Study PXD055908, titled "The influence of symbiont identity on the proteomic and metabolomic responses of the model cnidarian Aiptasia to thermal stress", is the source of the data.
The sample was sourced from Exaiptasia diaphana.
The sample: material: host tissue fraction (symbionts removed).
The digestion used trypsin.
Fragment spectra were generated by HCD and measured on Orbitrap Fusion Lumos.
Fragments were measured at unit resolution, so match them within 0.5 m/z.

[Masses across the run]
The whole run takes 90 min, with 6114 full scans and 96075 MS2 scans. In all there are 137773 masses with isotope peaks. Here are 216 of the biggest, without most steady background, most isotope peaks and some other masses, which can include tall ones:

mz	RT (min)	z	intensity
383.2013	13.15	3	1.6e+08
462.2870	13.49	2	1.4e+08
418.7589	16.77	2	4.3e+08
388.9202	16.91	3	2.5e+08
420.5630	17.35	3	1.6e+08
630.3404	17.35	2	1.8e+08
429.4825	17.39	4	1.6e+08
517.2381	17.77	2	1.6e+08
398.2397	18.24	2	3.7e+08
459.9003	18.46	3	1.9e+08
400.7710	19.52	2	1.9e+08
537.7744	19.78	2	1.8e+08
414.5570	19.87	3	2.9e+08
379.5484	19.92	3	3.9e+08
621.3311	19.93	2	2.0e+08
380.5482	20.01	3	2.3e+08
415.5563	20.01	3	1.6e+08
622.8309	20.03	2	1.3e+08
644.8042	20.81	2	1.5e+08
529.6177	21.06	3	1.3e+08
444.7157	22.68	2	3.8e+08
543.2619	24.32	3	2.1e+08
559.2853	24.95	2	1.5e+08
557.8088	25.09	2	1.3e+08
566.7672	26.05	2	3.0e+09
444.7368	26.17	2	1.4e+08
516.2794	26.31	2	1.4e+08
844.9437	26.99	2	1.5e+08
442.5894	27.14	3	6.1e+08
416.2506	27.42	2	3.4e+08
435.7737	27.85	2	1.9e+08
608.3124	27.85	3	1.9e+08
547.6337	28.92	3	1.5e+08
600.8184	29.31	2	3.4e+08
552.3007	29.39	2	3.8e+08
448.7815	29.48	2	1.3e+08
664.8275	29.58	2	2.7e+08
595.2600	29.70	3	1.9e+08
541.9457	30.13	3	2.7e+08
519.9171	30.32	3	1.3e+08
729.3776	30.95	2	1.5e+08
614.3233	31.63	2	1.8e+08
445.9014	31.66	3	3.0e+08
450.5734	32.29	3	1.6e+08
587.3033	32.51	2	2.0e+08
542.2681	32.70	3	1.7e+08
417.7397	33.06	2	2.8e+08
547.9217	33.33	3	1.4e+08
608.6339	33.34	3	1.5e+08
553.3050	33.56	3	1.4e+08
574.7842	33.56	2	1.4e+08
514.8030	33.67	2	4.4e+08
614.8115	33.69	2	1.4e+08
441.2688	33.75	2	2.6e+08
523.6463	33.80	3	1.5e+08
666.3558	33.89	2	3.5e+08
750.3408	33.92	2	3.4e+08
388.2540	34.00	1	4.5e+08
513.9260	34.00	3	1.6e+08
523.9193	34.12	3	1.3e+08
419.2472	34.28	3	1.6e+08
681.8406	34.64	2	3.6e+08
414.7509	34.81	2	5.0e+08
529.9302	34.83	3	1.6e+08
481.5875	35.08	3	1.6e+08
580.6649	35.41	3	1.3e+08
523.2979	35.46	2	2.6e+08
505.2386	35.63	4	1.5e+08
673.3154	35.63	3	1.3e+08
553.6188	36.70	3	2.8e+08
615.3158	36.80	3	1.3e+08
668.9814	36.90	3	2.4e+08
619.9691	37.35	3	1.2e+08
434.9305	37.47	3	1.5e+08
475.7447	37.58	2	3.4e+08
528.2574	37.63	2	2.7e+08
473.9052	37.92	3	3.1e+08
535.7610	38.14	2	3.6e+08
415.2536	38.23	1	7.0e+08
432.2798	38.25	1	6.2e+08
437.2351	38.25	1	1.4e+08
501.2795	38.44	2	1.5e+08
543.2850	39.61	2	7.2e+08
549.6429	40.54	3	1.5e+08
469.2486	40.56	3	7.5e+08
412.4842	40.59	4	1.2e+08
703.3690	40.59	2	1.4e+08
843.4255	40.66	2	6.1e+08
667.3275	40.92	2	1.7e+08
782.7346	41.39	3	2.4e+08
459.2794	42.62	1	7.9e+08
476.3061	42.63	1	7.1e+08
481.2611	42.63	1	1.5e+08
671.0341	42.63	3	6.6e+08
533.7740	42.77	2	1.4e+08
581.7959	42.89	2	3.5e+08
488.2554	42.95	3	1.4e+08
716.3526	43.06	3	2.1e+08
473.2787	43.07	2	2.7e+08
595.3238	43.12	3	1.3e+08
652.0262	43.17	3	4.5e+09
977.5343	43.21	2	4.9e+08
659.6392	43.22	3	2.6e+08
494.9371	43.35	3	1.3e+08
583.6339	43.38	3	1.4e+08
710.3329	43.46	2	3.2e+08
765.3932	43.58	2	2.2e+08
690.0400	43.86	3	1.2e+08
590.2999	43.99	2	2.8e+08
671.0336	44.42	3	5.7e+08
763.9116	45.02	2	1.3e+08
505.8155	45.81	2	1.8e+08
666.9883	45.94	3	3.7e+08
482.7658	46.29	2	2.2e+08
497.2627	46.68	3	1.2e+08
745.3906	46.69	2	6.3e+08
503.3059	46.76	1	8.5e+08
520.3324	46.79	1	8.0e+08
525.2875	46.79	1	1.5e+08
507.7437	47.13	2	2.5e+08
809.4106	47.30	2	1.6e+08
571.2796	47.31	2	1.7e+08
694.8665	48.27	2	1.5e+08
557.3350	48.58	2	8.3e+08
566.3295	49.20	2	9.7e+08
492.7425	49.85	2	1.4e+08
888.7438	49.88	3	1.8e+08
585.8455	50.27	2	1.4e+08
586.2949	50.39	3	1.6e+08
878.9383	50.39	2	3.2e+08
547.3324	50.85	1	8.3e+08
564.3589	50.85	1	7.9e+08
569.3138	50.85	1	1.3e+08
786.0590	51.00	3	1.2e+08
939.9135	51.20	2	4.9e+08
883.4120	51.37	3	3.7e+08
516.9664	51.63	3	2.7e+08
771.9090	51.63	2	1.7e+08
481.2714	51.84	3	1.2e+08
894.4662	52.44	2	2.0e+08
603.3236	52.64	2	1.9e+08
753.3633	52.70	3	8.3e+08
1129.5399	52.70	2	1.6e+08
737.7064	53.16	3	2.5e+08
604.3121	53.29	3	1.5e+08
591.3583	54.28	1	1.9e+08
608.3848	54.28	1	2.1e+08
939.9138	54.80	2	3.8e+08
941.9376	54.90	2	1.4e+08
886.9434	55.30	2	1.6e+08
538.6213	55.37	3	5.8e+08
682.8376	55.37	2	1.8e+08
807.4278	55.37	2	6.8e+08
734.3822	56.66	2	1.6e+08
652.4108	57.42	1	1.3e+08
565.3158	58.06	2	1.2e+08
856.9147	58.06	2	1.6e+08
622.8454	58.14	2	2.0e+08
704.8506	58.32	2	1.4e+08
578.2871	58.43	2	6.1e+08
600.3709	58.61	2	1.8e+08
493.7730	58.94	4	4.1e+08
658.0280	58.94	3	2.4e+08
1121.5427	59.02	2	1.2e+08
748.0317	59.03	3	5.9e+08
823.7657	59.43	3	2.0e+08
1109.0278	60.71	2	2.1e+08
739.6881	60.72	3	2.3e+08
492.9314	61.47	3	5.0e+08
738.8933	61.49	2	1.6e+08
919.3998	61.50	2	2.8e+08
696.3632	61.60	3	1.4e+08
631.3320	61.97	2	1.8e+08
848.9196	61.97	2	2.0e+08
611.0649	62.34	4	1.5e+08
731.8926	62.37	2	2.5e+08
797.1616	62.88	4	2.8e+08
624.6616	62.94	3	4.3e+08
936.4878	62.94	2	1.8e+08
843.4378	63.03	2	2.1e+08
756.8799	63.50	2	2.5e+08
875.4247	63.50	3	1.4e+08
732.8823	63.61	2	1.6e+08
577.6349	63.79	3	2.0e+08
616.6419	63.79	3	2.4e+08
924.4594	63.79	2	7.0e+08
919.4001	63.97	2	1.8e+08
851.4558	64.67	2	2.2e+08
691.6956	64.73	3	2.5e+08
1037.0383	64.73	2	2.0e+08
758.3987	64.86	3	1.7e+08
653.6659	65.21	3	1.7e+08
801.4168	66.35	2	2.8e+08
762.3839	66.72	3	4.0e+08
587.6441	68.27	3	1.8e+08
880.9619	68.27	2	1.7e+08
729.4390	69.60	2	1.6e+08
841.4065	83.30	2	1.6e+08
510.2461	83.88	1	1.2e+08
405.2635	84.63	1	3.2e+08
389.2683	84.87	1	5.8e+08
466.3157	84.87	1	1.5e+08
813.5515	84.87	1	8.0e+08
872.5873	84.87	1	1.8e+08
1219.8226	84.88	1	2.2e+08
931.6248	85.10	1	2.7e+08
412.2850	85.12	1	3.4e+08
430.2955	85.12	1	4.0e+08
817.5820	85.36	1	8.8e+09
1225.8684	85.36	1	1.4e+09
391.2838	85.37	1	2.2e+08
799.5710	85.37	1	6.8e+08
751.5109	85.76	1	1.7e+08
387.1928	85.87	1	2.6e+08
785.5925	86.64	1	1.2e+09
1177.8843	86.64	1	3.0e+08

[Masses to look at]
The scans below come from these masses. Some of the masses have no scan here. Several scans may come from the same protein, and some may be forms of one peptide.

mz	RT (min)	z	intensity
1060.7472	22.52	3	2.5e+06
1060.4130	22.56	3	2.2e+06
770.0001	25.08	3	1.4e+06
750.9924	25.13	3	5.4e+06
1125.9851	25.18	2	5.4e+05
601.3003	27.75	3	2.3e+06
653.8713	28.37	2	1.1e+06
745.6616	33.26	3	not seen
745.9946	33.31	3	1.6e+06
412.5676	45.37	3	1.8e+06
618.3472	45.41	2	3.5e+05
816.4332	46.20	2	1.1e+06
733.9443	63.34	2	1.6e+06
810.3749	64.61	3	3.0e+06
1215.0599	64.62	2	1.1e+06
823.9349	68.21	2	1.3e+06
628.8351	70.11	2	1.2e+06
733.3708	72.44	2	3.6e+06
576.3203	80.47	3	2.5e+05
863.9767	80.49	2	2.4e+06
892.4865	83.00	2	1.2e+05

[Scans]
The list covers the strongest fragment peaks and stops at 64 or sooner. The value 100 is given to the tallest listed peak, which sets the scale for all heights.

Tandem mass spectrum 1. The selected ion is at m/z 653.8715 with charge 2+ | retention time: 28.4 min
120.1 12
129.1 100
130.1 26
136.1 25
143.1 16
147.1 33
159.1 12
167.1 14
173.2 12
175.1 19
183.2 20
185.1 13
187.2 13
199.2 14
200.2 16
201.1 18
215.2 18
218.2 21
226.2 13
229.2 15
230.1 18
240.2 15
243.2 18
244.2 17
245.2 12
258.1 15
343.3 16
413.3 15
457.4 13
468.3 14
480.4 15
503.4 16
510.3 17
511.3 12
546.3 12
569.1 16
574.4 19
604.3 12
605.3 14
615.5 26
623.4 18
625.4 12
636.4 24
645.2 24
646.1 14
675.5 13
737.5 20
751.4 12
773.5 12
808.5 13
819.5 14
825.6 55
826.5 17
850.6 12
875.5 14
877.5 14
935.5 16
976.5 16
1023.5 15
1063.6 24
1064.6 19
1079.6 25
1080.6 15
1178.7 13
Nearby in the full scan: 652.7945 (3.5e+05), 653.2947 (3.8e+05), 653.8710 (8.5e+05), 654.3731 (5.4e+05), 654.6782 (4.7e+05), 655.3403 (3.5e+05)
Candidate: KVDNLYAATLAK
Estimated probability: 99%
Fragment assignments:
129.1: y1-H2O
136.1: Y immonium
147.1: y1
200.2: a2 or y2-H2O
218.2: y2
343.3: b3
457.4: b4
503.4: y5
574.4: y6
645.2: precursor-H2O++
737.5: y7
850.6: y8
875.5: b8
976.5: b9
1079.6: y10
1080.6: y10 iso1
1178.7: y11

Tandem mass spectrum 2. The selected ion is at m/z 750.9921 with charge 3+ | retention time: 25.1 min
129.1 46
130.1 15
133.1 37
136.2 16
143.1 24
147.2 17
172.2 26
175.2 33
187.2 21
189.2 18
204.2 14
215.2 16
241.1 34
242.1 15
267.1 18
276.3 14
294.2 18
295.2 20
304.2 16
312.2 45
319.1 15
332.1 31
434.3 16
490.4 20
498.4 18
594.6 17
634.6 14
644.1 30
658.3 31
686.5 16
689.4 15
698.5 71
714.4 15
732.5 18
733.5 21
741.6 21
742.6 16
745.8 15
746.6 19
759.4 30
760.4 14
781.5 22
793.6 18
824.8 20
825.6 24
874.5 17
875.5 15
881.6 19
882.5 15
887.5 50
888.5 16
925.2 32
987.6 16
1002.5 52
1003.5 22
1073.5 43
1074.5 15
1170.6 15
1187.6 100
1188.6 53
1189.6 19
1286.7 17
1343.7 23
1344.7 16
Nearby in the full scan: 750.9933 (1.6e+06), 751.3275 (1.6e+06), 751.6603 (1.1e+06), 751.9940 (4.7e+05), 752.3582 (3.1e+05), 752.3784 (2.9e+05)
Candidate: GNC(cam)ASLSAM(ox)GVNADQTC(cam)SVHR
Estimated probability: 99%
Fragment assignments:
172.2: b2
175.2: y1
294.2: y2-H2O
295.2: y2-NH3
304.2: a3
312.2: y2
332.1: b3
490.4: b5
498.4: y4
594.6: y10++
644.1: y11++
658.3: y5
759.4: y6
760.4: y6 iso1
781.5: y14++
824.8: y15++
881.6: y16++
887.5: y7
888.5: y7 iso1
925.2: y17++
1002.5: y8
1003.5: y8 iso1
1073.5: y9
1074.5: y9 iso1
1170.6: y10-NH3
1187.6: y10
1188.6: y10 iso1
1286.7: y11
1343.7: y12
1344.7: y12 iso1

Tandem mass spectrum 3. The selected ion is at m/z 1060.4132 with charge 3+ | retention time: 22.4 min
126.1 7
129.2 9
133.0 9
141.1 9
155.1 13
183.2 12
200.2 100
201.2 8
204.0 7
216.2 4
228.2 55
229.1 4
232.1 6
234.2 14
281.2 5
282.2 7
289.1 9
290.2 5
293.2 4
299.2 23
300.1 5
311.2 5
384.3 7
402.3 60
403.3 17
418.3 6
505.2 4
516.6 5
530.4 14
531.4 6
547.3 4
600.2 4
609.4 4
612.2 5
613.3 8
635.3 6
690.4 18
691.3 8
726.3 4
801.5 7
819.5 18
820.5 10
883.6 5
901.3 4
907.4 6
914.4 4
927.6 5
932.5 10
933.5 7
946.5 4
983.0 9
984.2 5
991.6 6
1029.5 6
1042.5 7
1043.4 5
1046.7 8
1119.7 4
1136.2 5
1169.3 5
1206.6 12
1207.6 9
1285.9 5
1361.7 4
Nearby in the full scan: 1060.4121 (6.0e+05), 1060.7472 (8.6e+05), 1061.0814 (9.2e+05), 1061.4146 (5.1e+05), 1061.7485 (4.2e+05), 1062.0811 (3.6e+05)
Candidate: NIAC(cam)SSEM(ox)C(cam)EQSC(cam)NGNDC(cam)NLEC(cam)KPASK
Estimated probability: 99%
Fragment assignments:
129.2: y1-H2O
200.2: a2
216.2: y2-H2O
228.2: b2
234.2: y2
281.2: b3-H2O
282.2: b3-NH3
299.2: b3
384.3: y4-H2O
402.3: y4
403.3: y4 iso1
530.4: y5
531.4: y5 iso1
690.4: y6
691.3: y6 iso1
801.5: y7-H2O
819.5: y7
820.5: y7 iso1
914.4: y8-H2O
927.6: y16++
932.5: y8
933.5: y8 iso1
991.6: y17++
1029.5: y9-NH3
1136.2: y19++
1206.6: y10
1207.6: y10 iso1

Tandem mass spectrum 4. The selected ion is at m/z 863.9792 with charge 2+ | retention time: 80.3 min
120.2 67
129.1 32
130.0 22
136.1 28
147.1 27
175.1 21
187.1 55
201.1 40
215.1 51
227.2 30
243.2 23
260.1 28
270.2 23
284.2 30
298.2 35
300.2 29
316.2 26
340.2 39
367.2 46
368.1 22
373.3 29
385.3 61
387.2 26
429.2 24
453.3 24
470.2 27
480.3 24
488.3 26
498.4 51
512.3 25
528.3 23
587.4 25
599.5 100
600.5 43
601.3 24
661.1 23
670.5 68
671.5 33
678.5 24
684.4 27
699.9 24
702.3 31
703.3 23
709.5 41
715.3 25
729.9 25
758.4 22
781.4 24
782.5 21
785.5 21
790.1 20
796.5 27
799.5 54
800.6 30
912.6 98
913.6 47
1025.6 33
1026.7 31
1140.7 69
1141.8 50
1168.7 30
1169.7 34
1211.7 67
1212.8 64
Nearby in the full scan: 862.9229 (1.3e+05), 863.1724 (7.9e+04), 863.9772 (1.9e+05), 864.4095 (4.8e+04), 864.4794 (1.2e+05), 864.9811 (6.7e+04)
Candidate: DVTSLADILEAPEIIK
Estimated probability: 99%
Fragment assignments:
129.1: y1-H2O
147.1: y1
187.1: a2
215.1: b2
243.2: y2-NH3
260.1: y2
298.2: b3-H2O
316.2: b3
373.3: y3
385.3: b4-H2O
488.3: a5
498.4: b5-H2O
587.4: b6
599.5: y5
600.5: y5 iso1
670.5: y6
671.5: y6 iso1
684.4: b7-H2O
702.3: b7
799.5: y7
800.6: y7 iso1
912.6: y8
913.6: y8 iso1
1025.6: y9
1140.7: y10
1141.8: y10 iso1
1211.7: y11
1212.8: y11 iso1

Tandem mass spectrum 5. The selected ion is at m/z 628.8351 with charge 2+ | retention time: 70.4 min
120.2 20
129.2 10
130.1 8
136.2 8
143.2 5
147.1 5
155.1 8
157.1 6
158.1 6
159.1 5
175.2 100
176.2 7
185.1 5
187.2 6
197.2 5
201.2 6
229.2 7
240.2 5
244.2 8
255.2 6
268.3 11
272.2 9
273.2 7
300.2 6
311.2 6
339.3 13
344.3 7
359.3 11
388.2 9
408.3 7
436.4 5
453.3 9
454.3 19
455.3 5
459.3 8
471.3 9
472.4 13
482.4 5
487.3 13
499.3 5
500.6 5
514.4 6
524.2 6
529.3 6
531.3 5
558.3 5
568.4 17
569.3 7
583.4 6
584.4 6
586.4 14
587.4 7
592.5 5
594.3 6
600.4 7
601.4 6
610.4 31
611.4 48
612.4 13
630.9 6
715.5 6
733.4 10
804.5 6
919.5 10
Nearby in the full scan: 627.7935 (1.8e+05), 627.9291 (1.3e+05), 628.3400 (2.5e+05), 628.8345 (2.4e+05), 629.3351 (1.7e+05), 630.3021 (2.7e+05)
Candidate: (pyro)-QIIDAFNISPR
Estimated probability: 99%
Fragment assignments:
120.2: F immonium
157.1: y1-H2O
158.1: y1-NH3
175.2: y1
197.2: a2
255.2: y2-NH3
272.2: y2
359.3: y3
436.4: b4-NH3
453.3: b4
454.3: y4-H2O
472.4: y4
524.2: b5
568.4: y5-H2O
586.4: y5
587.4: y5 iso1
715.5: y6-H2O
733.4: y6
804.5: y7
919.5: y8

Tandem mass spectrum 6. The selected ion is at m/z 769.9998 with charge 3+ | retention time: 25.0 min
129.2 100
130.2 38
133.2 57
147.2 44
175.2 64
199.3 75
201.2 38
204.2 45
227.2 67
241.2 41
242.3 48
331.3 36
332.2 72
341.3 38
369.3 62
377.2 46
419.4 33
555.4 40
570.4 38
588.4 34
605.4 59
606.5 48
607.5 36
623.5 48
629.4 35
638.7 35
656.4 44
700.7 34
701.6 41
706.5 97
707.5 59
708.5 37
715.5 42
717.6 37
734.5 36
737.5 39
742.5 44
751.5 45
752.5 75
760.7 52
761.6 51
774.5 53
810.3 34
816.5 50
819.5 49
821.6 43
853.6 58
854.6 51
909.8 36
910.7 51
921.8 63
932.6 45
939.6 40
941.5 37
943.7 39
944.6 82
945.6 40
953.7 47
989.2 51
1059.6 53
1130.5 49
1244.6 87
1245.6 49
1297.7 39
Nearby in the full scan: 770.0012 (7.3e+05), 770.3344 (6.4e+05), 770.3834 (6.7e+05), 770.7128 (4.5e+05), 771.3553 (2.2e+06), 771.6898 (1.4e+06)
Against scan 2, this peptide measures about 57.02 Da heavier. The peaks in common include scan 2's b3 and y1. Shifted by that mass: scan 2's y2 to 369.3, y4 to 555.4, y5 to 715.5, y6 to 816.5, y7 to 944.6.
Candidate: GNC(cam)ASLSAM(ox)GVNADQTC(cam)SVH(cam)R
Estimated probability: 90%
Fragment assignments:
175.2: y1
332.2: b3
369.3: y2
555.4: y4
715.5: y5
774.5: y13++
810.3: y14++
816.5: y6
853.6: y15++
944.6: y7
945.6: y7 iso1
953.7: y17++
989.2: y18++
1059.6: y8
1130.5: y9
1244.6: y10
1245.6: y10 iso1

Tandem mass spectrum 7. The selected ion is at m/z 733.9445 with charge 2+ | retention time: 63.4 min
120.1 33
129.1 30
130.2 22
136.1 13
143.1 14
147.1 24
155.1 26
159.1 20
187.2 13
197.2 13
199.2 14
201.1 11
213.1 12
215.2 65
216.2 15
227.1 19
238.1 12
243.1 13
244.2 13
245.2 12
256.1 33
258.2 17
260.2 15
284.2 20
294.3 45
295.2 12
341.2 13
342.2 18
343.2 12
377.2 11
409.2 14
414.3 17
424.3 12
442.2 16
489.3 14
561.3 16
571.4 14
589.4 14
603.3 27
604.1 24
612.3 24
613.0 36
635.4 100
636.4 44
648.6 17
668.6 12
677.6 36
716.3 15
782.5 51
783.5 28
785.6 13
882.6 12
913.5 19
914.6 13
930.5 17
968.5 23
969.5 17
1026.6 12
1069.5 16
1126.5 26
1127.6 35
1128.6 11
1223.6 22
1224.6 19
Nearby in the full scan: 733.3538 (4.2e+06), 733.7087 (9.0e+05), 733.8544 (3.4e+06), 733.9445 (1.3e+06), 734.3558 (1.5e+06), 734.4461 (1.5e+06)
Candidate: IPETAQVEILLLK
Estimated probability: 65%
Also possible: IEPTAQVEILLLK (25%)
The order of two neighbouring residues is in doubt.
Fragment assignments under the best match:
129.1: y1-H2O
147.1: y1
243.1: y2-NH3
260.2: y2
414.3: y7++
677.6: y12++
1026.6: y9
1127.6: y10
1128.6: y10 iso1

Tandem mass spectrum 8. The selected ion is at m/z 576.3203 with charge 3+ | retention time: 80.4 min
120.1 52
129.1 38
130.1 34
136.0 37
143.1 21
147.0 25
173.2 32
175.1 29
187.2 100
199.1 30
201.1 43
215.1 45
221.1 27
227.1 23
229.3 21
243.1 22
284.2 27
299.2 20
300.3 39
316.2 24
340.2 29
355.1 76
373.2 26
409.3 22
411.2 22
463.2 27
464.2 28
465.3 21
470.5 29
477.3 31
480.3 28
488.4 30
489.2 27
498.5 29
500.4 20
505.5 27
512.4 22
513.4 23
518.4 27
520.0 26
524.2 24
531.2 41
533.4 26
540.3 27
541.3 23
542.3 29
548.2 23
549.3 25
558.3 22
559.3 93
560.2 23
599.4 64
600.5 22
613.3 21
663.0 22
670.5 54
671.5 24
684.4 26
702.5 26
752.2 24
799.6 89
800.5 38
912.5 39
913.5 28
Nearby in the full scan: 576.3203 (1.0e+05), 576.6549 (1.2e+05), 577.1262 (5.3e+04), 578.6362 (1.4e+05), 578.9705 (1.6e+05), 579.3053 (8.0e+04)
The same neutral mass as scan 4, at another charge and at about the same time. The peaks in common include scan 4's b3, b7, y1, y3, y5, y6, y7 and y8.
Candidate: DVTSLADILEAPEIIK
Estimated probability: 99%
Fragment assignments:
129.1: y1-H2O
147.0: y1
187.2: a2
215.1: b2
300.3: y5++
316.2: b3
373.2: y3
513.4: y9++
599.4: y5
600.5: y5 iso1
613.3: b12++
663.0: y12++
670.5: y6
671.5: y6 iso1
684.4: b7-H2O
702.5: b7
799.6: y7
800.5: y7 iso1
912.5: y8
913.5: y8 iso1

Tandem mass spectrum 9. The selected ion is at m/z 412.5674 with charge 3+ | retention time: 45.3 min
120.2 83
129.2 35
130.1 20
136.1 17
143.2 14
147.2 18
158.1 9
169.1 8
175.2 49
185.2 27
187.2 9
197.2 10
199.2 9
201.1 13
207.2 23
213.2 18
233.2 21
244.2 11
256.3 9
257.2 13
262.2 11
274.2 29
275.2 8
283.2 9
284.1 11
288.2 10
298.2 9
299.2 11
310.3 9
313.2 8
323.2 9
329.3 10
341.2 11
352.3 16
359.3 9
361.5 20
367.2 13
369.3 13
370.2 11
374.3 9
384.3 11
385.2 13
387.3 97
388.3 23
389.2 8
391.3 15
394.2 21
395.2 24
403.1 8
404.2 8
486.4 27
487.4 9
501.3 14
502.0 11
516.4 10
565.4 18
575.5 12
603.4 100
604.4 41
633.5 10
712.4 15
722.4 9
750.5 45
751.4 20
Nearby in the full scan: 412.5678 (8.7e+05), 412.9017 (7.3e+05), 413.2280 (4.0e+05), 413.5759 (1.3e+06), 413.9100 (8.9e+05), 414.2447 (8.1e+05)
Candidate: SFRPDFVLVR
Estimated probability: 99%
Fragment assignments:
120.2: F immonium
175.2: y1
207.2: a2
256.3: y2-H2O
257.2: y2-NH3
274.2: y2
374.3: b3-NH3
387.3: y3
388.3: y3 iso1
391.3: b3
486.4: y4
487.4: y4 iso1
501.3: y8++
603.4: b5
604.4: b5 iso1
633.5: y5
750.5: b6
751.4: b6 iso1

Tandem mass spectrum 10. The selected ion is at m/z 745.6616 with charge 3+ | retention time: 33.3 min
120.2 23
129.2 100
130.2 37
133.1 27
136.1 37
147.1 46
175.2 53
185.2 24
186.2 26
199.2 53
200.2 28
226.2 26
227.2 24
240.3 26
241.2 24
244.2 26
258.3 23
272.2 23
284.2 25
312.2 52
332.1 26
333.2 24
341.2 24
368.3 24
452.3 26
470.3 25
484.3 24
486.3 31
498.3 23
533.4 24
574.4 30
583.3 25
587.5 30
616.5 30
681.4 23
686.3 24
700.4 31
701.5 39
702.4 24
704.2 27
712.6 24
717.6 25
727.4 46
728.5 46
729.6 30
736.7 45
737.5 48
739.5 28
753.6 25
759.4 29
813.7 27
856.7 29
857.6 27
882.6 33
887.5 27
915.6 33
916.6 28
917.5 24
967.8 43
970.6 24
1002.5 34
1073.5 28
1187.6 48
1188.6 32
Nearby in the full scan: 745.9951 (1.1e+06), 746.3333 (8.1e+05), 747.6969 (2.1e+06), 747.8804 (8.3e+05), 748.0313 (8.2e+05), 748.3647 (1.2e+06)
Relative to scan 2, the neutral mass is about 15.99 Da lighter. Shared peaks include that scan's y1, y2, y4, y6, y7, y8, y9 and y10.
Candidate: GNC(cam)ASLSAMGVNADQTC(cam)SVHR
Estimated probability: 99%
Fragment assignments:
175.2: y1
312.2: y2
332.1: b3
498.3: y4
759.4: y6
887.5: y7
1002.5: y8
1073.5: y9
1187.6: y10
1188.6: y10 iso1

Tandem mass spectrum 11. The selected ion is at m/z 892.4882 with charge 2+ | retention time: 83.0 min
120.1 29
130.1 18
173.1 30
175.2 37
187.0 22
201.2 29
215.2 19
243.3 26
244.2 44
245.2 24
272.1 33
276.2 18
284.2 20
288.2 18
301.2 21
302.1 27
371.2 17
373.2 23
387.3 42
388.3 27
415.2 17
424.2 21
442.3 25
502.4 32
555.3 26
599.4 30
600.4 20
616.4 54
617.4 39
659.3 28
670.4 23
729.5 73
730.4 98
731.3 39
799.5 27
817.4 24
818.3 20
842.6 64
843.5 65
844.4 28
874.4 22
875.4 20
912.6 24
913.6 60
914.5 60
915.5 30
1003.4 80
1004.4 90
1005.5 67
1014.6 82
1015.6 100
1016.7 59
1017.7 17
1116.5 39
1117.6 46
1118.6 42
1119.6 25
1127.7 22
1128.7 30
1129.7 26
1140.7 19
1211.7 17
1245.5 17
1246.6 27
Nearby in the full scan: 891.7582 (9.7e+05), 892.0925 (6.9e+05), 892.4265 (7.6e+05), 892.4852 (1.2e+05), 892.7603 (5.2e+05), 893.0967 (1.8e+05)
Candidate: (cam)-DVTSLADILEAPEIIK
Estimated probability: 35%
Also possible: other (65%)
Fragment assignments:
130.1: y1-NH3
173.1: b1
244.2: a2
272.1: b2
373.2: y3 or b3
442.3: b4-H2O
502.4: y4
555.3: b5-H2O
599.4: y5
670.4: y6
799.5: y7
912.6: y8
1140.7: y10
1211.7: y11

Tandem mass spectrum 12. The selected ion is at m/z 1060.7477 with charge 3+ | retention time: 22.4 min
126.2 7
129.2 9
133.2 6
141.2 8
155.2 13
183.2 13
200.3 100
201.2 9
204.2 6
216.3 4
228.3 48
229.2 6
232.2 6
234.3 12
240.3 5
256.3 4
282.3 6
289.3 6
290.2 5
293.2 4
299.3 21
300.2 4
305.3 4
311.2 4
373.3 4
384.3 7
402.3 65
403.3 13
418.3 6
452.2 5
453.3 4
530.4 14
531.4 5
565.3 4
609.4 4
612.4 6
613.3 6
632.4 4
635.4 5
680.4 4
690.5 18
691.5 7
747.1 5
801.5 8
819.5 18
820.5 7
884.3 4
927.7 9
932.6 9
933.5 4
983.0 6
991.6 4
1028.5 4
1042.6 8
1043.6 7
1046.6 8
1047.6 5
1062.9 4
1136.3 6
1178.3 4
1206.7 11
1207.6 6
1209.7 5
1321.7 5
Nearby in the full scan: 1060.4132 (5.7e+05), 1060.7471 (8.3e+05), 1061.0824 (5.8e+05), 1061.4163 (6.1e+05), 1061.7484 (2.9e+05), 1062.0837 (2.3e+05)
Candidate: NIAC(cam)SSEM(ox)C(cam)EQSC(cam)NGNDC(cam)NLEC(cam)KPASK picked at isotope +1
Estimated probability: 95%
Fragment assignments:
129.2: y1-H2O
200.3: a2
216.3: y2-H2O
228.3: b2
234.3: y2
282.3: b3-NH3
299.3: b3
305.3: y3
384.3: y4-H2O
402.3: y4
403.3: y4 iso1
530.4: y5
531.4: y5 iso1
690.5: y6
691.5: y6 iso1
747.1: y13++
801.5: y7-H2O
819.5: y7
820.5: y7 iso1
927.7: y16++
932.6: y8
933.5: y8 iso1
991.6: y17++
1046.6: y9
1047.6: y9 iso1
1136.3: y19++
1206.7: y10
1207.6: y10 iso1
1209.7: y20++
1321.7: y11

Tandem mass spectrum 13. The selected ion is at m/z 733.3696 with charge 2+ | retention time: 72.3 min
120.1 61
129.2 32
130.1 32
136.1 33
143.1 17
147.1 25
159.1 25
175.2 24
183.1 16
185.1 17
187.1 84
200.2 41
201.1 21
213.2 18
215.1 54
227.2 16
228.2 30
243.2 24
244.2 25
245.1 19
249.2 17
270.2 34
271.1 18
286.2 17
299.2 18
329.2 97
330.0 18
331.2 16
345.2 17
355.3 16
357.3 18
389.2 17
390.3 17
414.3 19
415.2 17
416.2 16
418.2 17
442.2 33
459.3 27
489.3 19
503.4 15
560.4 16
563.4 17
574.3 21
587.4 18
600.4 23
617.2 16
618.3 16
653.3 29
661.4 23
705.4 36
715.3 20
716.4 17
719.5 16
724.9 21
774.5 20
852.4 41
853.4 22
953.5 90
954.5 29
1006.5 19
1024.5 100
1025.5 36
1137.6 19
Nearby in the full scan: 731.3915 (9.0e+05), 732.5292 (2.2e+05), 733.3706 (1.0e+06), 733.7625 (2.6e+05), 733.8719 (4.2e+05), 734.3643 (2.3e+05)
Candidate: DVNLATFMDQIAK
Estimated probability: 99%
Fragment assignments:
120.1: F immonium
129.2: y1-H2O
147.1: y1
187.1: a2
200.2: y2-H2O
215.1: b2
329.2: b3
331.2: y3
414.3: a4
442.2: b4
459.3: y4
574.3: y5
705.4: y6
852.4: y7
853.4: y7 iso1
953.5: y8
954.5: y8 iso1
1006.5: y9-H2O
1024.5: y9
1025.5: y9 iso1
1137.6: y10

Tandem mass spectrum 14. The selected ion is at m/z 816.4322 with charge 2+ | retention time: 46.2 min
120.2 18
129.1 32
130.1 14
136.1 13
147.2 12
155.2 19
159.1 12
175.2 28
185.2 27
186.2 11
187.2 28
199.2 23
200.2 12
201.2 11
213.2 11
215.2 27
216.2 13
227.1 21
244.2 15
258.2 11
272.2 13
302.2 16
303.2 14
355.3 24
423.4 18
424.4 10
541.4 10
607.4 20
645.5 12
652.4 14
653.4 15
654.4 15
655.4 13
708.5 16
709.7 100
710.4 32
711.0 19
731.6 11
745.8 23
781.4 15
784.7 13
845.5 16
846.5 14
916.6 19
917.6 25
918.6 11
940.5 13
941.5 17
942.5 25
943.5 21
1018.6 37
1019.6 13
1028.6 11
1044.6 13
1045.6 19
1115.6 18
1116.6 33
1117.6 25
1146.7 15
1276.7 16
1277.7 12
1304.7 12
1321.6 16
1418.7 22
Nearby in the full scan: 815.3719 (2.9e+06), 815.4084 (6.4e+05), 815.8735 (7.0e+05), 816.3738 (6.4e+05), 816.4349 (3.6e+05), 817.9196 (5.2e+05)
Candidate: TLISAGAPVNTPSEFK
Estimated probability: 70%
Also possible: other (30%)
Fragment assignments:
120.2: F immonium
129.1: y1-H2O
147.2: y1
187.2: a2
215.2: b2
423.4: y3
607.4: y5
708.5: y6
709.7: y14++
1018.6: y9
1019.6: y9 iso1
1146.7: y11
1304.7: y13

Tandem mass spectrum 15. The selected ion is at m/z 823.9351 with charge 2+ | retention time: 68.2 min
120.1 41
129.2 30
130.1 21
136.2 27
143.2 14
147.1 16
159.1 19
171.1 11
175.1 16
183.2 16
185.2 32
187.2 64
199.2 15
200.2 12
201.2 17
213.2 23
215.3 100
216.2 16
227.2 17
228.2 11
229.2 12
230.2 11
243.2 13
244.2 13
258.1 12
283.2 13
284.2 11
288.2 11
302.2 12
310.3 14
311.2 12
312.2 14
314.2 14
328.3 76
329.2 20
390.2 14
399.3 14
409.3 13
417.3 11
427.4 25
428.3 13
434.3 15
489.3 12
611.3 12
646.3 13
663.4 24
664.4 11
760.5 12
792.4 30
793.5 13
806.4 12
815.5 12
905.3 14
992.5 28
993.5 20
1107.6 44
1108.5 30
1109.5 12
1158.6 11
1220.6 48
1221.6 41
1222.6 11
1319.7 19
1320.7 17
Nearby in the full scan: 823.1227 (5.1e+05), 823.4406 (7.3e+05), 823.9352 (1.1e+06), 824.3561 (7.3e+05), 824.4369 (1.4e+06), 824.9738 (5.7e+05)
Candidate: TLLVIDSLENDWTK
Estimated probability: 99%
Fragment assignments:
129.2: y1-H2O
147.1: y1
159.1: W immonium
187.2: a2
215.3: b2
310.3: b3-H2O
328.3: b3
399.3: a4
409.3: b4-H2O
417.3: y3-NH3
427.4: b4
434.3: y3
646.3: y5-NH3
663.4: y5
664.4: y5 iso1
792.4: y6
793.5: y6 iso1
992.5: y8
993.5: y8 iso1
1107.6: y9
1108.5: y9 iso1
1220.6: y10
1221.6: y10 iso1
1319.7: y11
1320.7: y11 iso1

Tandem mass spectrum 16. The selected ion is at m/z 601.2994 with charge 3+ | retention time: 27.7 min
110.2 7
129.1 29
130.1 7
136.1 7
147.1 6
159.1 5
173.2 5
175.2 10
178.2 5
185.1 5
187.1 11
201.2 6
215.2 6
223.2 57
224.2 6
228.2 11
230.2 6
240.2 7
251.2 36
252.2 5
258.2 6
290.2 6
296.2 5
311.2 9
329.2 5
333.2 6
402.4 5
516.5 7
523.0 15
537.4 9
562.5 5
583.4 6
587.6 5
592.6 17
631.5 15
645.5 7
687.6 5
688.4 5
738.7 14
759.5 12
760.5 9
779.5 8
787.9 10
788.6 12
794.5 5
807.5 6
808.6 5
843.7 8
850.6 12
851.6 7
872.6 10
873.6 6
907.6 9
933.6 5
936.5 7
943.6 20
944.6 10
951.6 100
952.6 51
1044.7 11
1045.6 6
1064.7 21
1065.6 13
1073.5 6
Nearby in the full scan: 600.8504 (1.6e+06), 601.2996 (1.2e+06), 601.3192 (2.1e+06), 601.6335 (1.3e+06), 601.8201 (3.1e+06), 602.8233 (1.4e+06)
Candidate: VQVTLSTHEC(cam)SGLSQR
Estimated probability: 99%
Fragment assignments:
110.2: H immonium
175.2: y1
228.2: b2
537.4: y9++
631.5: y11++
738.7: y13++
787.9: y14++
807.5: y7
936.5: y8
1073.5: y9

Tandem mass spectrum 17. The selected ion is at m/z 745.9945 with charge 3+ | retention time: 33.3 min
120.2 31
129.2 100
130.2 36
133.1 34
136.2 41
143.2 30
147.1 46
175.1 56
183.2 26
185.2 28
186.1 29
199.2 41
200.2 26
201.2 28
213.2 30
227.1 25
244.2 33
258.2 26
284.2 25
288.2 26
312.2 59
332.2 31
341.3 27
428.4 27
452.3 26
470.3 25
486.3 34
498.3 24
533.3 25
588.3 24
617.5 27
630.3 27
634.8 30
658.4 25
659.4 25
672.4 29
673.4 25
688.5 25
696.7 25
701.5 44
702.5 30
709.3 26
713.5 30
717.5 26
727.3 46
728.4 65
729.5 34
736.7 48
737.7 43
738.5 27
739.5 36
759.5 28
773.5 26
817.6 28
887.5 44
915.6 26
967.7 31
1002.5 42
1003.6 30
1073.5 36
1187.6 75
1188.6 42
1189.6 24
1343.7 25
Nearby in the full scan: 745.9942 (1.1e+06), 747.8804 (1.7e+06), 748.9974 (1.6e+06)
Candidate: GNC(cam)ASLSAMGVNADQTC(cam)SVHR picked at isotope +1
Estimated probability: 99%
Fragment assignments:
175.1: y1
312.2: y2
332.2: b3
498.3: y4
617.5: b13++
658.4: y5
672.4: y12++ or b7-H2O
759.5: y6
773.5: y14++
887.5: y7
1002.5: y8
1003.6: y8 iso1
1073.5: y9
1187.6: y10
1188.6: y10 iso1
1343.7: y12

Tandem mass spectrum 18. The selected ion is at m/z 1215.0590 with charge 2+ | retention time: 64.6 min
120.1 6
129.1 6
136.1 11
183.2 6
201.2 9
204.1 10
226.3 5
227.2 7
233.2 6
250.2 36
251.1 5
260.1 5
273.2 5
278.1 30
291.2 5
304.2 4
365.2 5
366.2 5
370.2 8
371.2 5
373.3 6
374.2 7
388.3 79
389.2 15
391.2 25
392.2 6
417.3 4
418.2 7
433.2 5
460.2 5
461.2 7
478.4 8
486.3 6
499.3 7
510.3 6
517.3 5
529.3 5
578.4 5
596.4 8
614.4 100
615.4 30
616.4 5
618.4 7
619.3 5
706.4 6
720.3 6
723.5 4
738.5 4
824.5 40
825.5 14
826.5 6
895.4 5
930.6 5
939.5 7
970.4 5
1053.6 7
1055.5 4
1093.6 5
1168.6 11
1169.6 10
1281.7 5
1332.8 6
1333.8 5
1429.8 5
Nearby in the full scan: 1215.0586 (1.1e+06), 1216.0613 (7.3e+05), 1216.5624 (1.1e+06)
Candidate: NYISSASYDFLDNDPIPEPSGK
Estimated probability: 99%
Fragment assignments:
120.1: F immonium
129.1: y1-H2O
136.1: Y immonium
204.1: y2
250.2: a2
260.1: b2-H2O
273.2: y3-H2O
278.1: b2
291.2: y3
370.2: y4-H2O
373.3: b3-H2O
374.2: b3-NH3
388.3: y4
389.2: y4 iso1
391.2: b3
392.2: b3 iso1
460.2: b4-H2O
461.2: b4-NH3
478.4: b4
499.3: y5-H2O
517.3: y5
596.4: y6-H2O
614.4: y6
615.4: y6 iso1
618.4: b6-H2O
706.4: b7-NH3
723.5: b7
824.5: y8
825.5: y8 iso1
939.5: y9
1053.6: y10
1168.6: y11
1169.6: y11 iso1
1281.7: y12

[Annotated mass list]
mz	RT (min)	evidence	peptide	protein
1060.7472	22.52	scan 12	NIAC(cam)SSEM(ox)C(cam)EQSC(cam)NGNDC(cam)NLEC(cam)KPASK picked at isotope +1	Uncharacterized protein (A0A913XKM4)
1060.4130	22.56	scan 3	NIAC(cam)SSEM(ox)C(cam)EQSC(cam)NGNDC(cam)NLEC(cam)KPASK	Uncharacterized protein (A0A913XKM4)
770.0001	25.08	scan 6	GNC(cam)ASLSAM(ox)GVNADQTC(cam)SVH(cam)R	Uncharacterized protein (A0A913XKM4)
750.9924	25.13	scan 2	GNC(cam)ASLSAM(ox)GVNADQTC(cam)SVHR	Uncharacterized protein (A0A913XKM4)
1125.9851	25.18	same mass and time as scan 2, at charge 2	GNC(cam)ASLSAM(ox)GVNADQTC(cam)SVHR	Uncharacterized protein (A0A913XKM4)
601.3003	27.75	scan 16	VQVTLSTHEC(cam)SGLSQR	4a-hydroxytetrahydrobiopterin dehydratase (A0A913XK97)
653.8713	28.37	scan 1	KVDNLYAATLAK	VWFA domain-containing protein (A0A913XEJ4)
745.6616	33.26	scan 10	GNC(cam)ASLSAMGVNADQTC(cam)SVHR	Uncharacterized protein (A0A913XKM4)
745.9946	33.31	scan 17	GNC(cam)ASLSAMGVNADQTC(cam)SVHR picked at isotope +1	Uncharacterized protein (A0A913XKM4)
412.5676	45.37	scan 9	SFRPDFVLVR	Uncharacterized protein (A0A913XK18)
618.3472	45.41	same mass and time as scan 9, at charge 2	SFRPDFVLVR	Uncharacterized protein (A0A913XK18)
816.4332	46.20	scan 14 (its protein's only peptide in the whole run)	TLISAGAPVNTPSEFK (uncertain)	SOCS box domain-containing protein (A0A913XLH2), if the peptide is right (rests on one peptide)
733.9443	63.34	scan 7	IPETAQVEILLLK (uncertain)	Death domain-containing protein (A0A913Y2A4), if the peptide is right
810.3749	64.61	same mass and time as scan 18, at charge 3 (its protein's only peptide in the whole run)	NYISSASYDFLDNDPIPEPSGK	P/Homo B domain-containing protein (A0A913XEK6) (rests on one peptide)
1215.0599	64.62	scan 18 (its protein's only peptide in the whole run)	NYISSASYDFLDNDPIPEPSGK	P/Homo B domain-containing protein (A0A913XEK6) (rests on one peptide)
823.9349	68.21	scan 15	TLLVIDSLENDWTK	Uncharacterized protein (A0A913XK18)
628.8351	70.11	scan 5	(pyro)-QIIDAFNISPR	VWFA domain-containing protein (A0A913XEJ4)
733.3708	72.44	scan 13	DVNLATFMDQIAK	4a-hydroxytetrahydrobiopterin dehydratase (A0A913XK97)
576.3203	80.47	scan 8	DVTSLADILEAPEIIK	Death domain-containing protein (A0A913Y2A4)
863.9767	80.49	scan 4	DVTSLADILEAPEIIK	Death domain-containing protein (A0A913Y2A4)
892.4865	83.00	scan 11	(cam)-DVTSLADILEAPEIIK (only a guess)	Death domain-containing protein (A0A913Y2A4), if the peptide is right

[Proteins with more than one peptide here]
- Scans 1 and 5: 2 peptides of VWFA domain-containing protein (A0A913XEJ4). These scans cover residues 155-166 and 362-372 of its 685 residues.
- Scans 2, 3, 6, 10, 12 and 17: 2 peptides of Uncharacterized protein (A0A913XKM4). These scans cover residues 140-160 and 241-267 of its 394 residues.
- Scans 9 and 15: 2 peptides of Uncharacterized protein (A0A913XK18). These scans cover residues 55-68 and 118-127 of its 202 residues.
- Scans 13 and 16: 2 peptides of 4a-hydroxytetrahydrobiopterin dehydratase (A0A913XK97). These scans cover residues 74-102 of its 105 residues.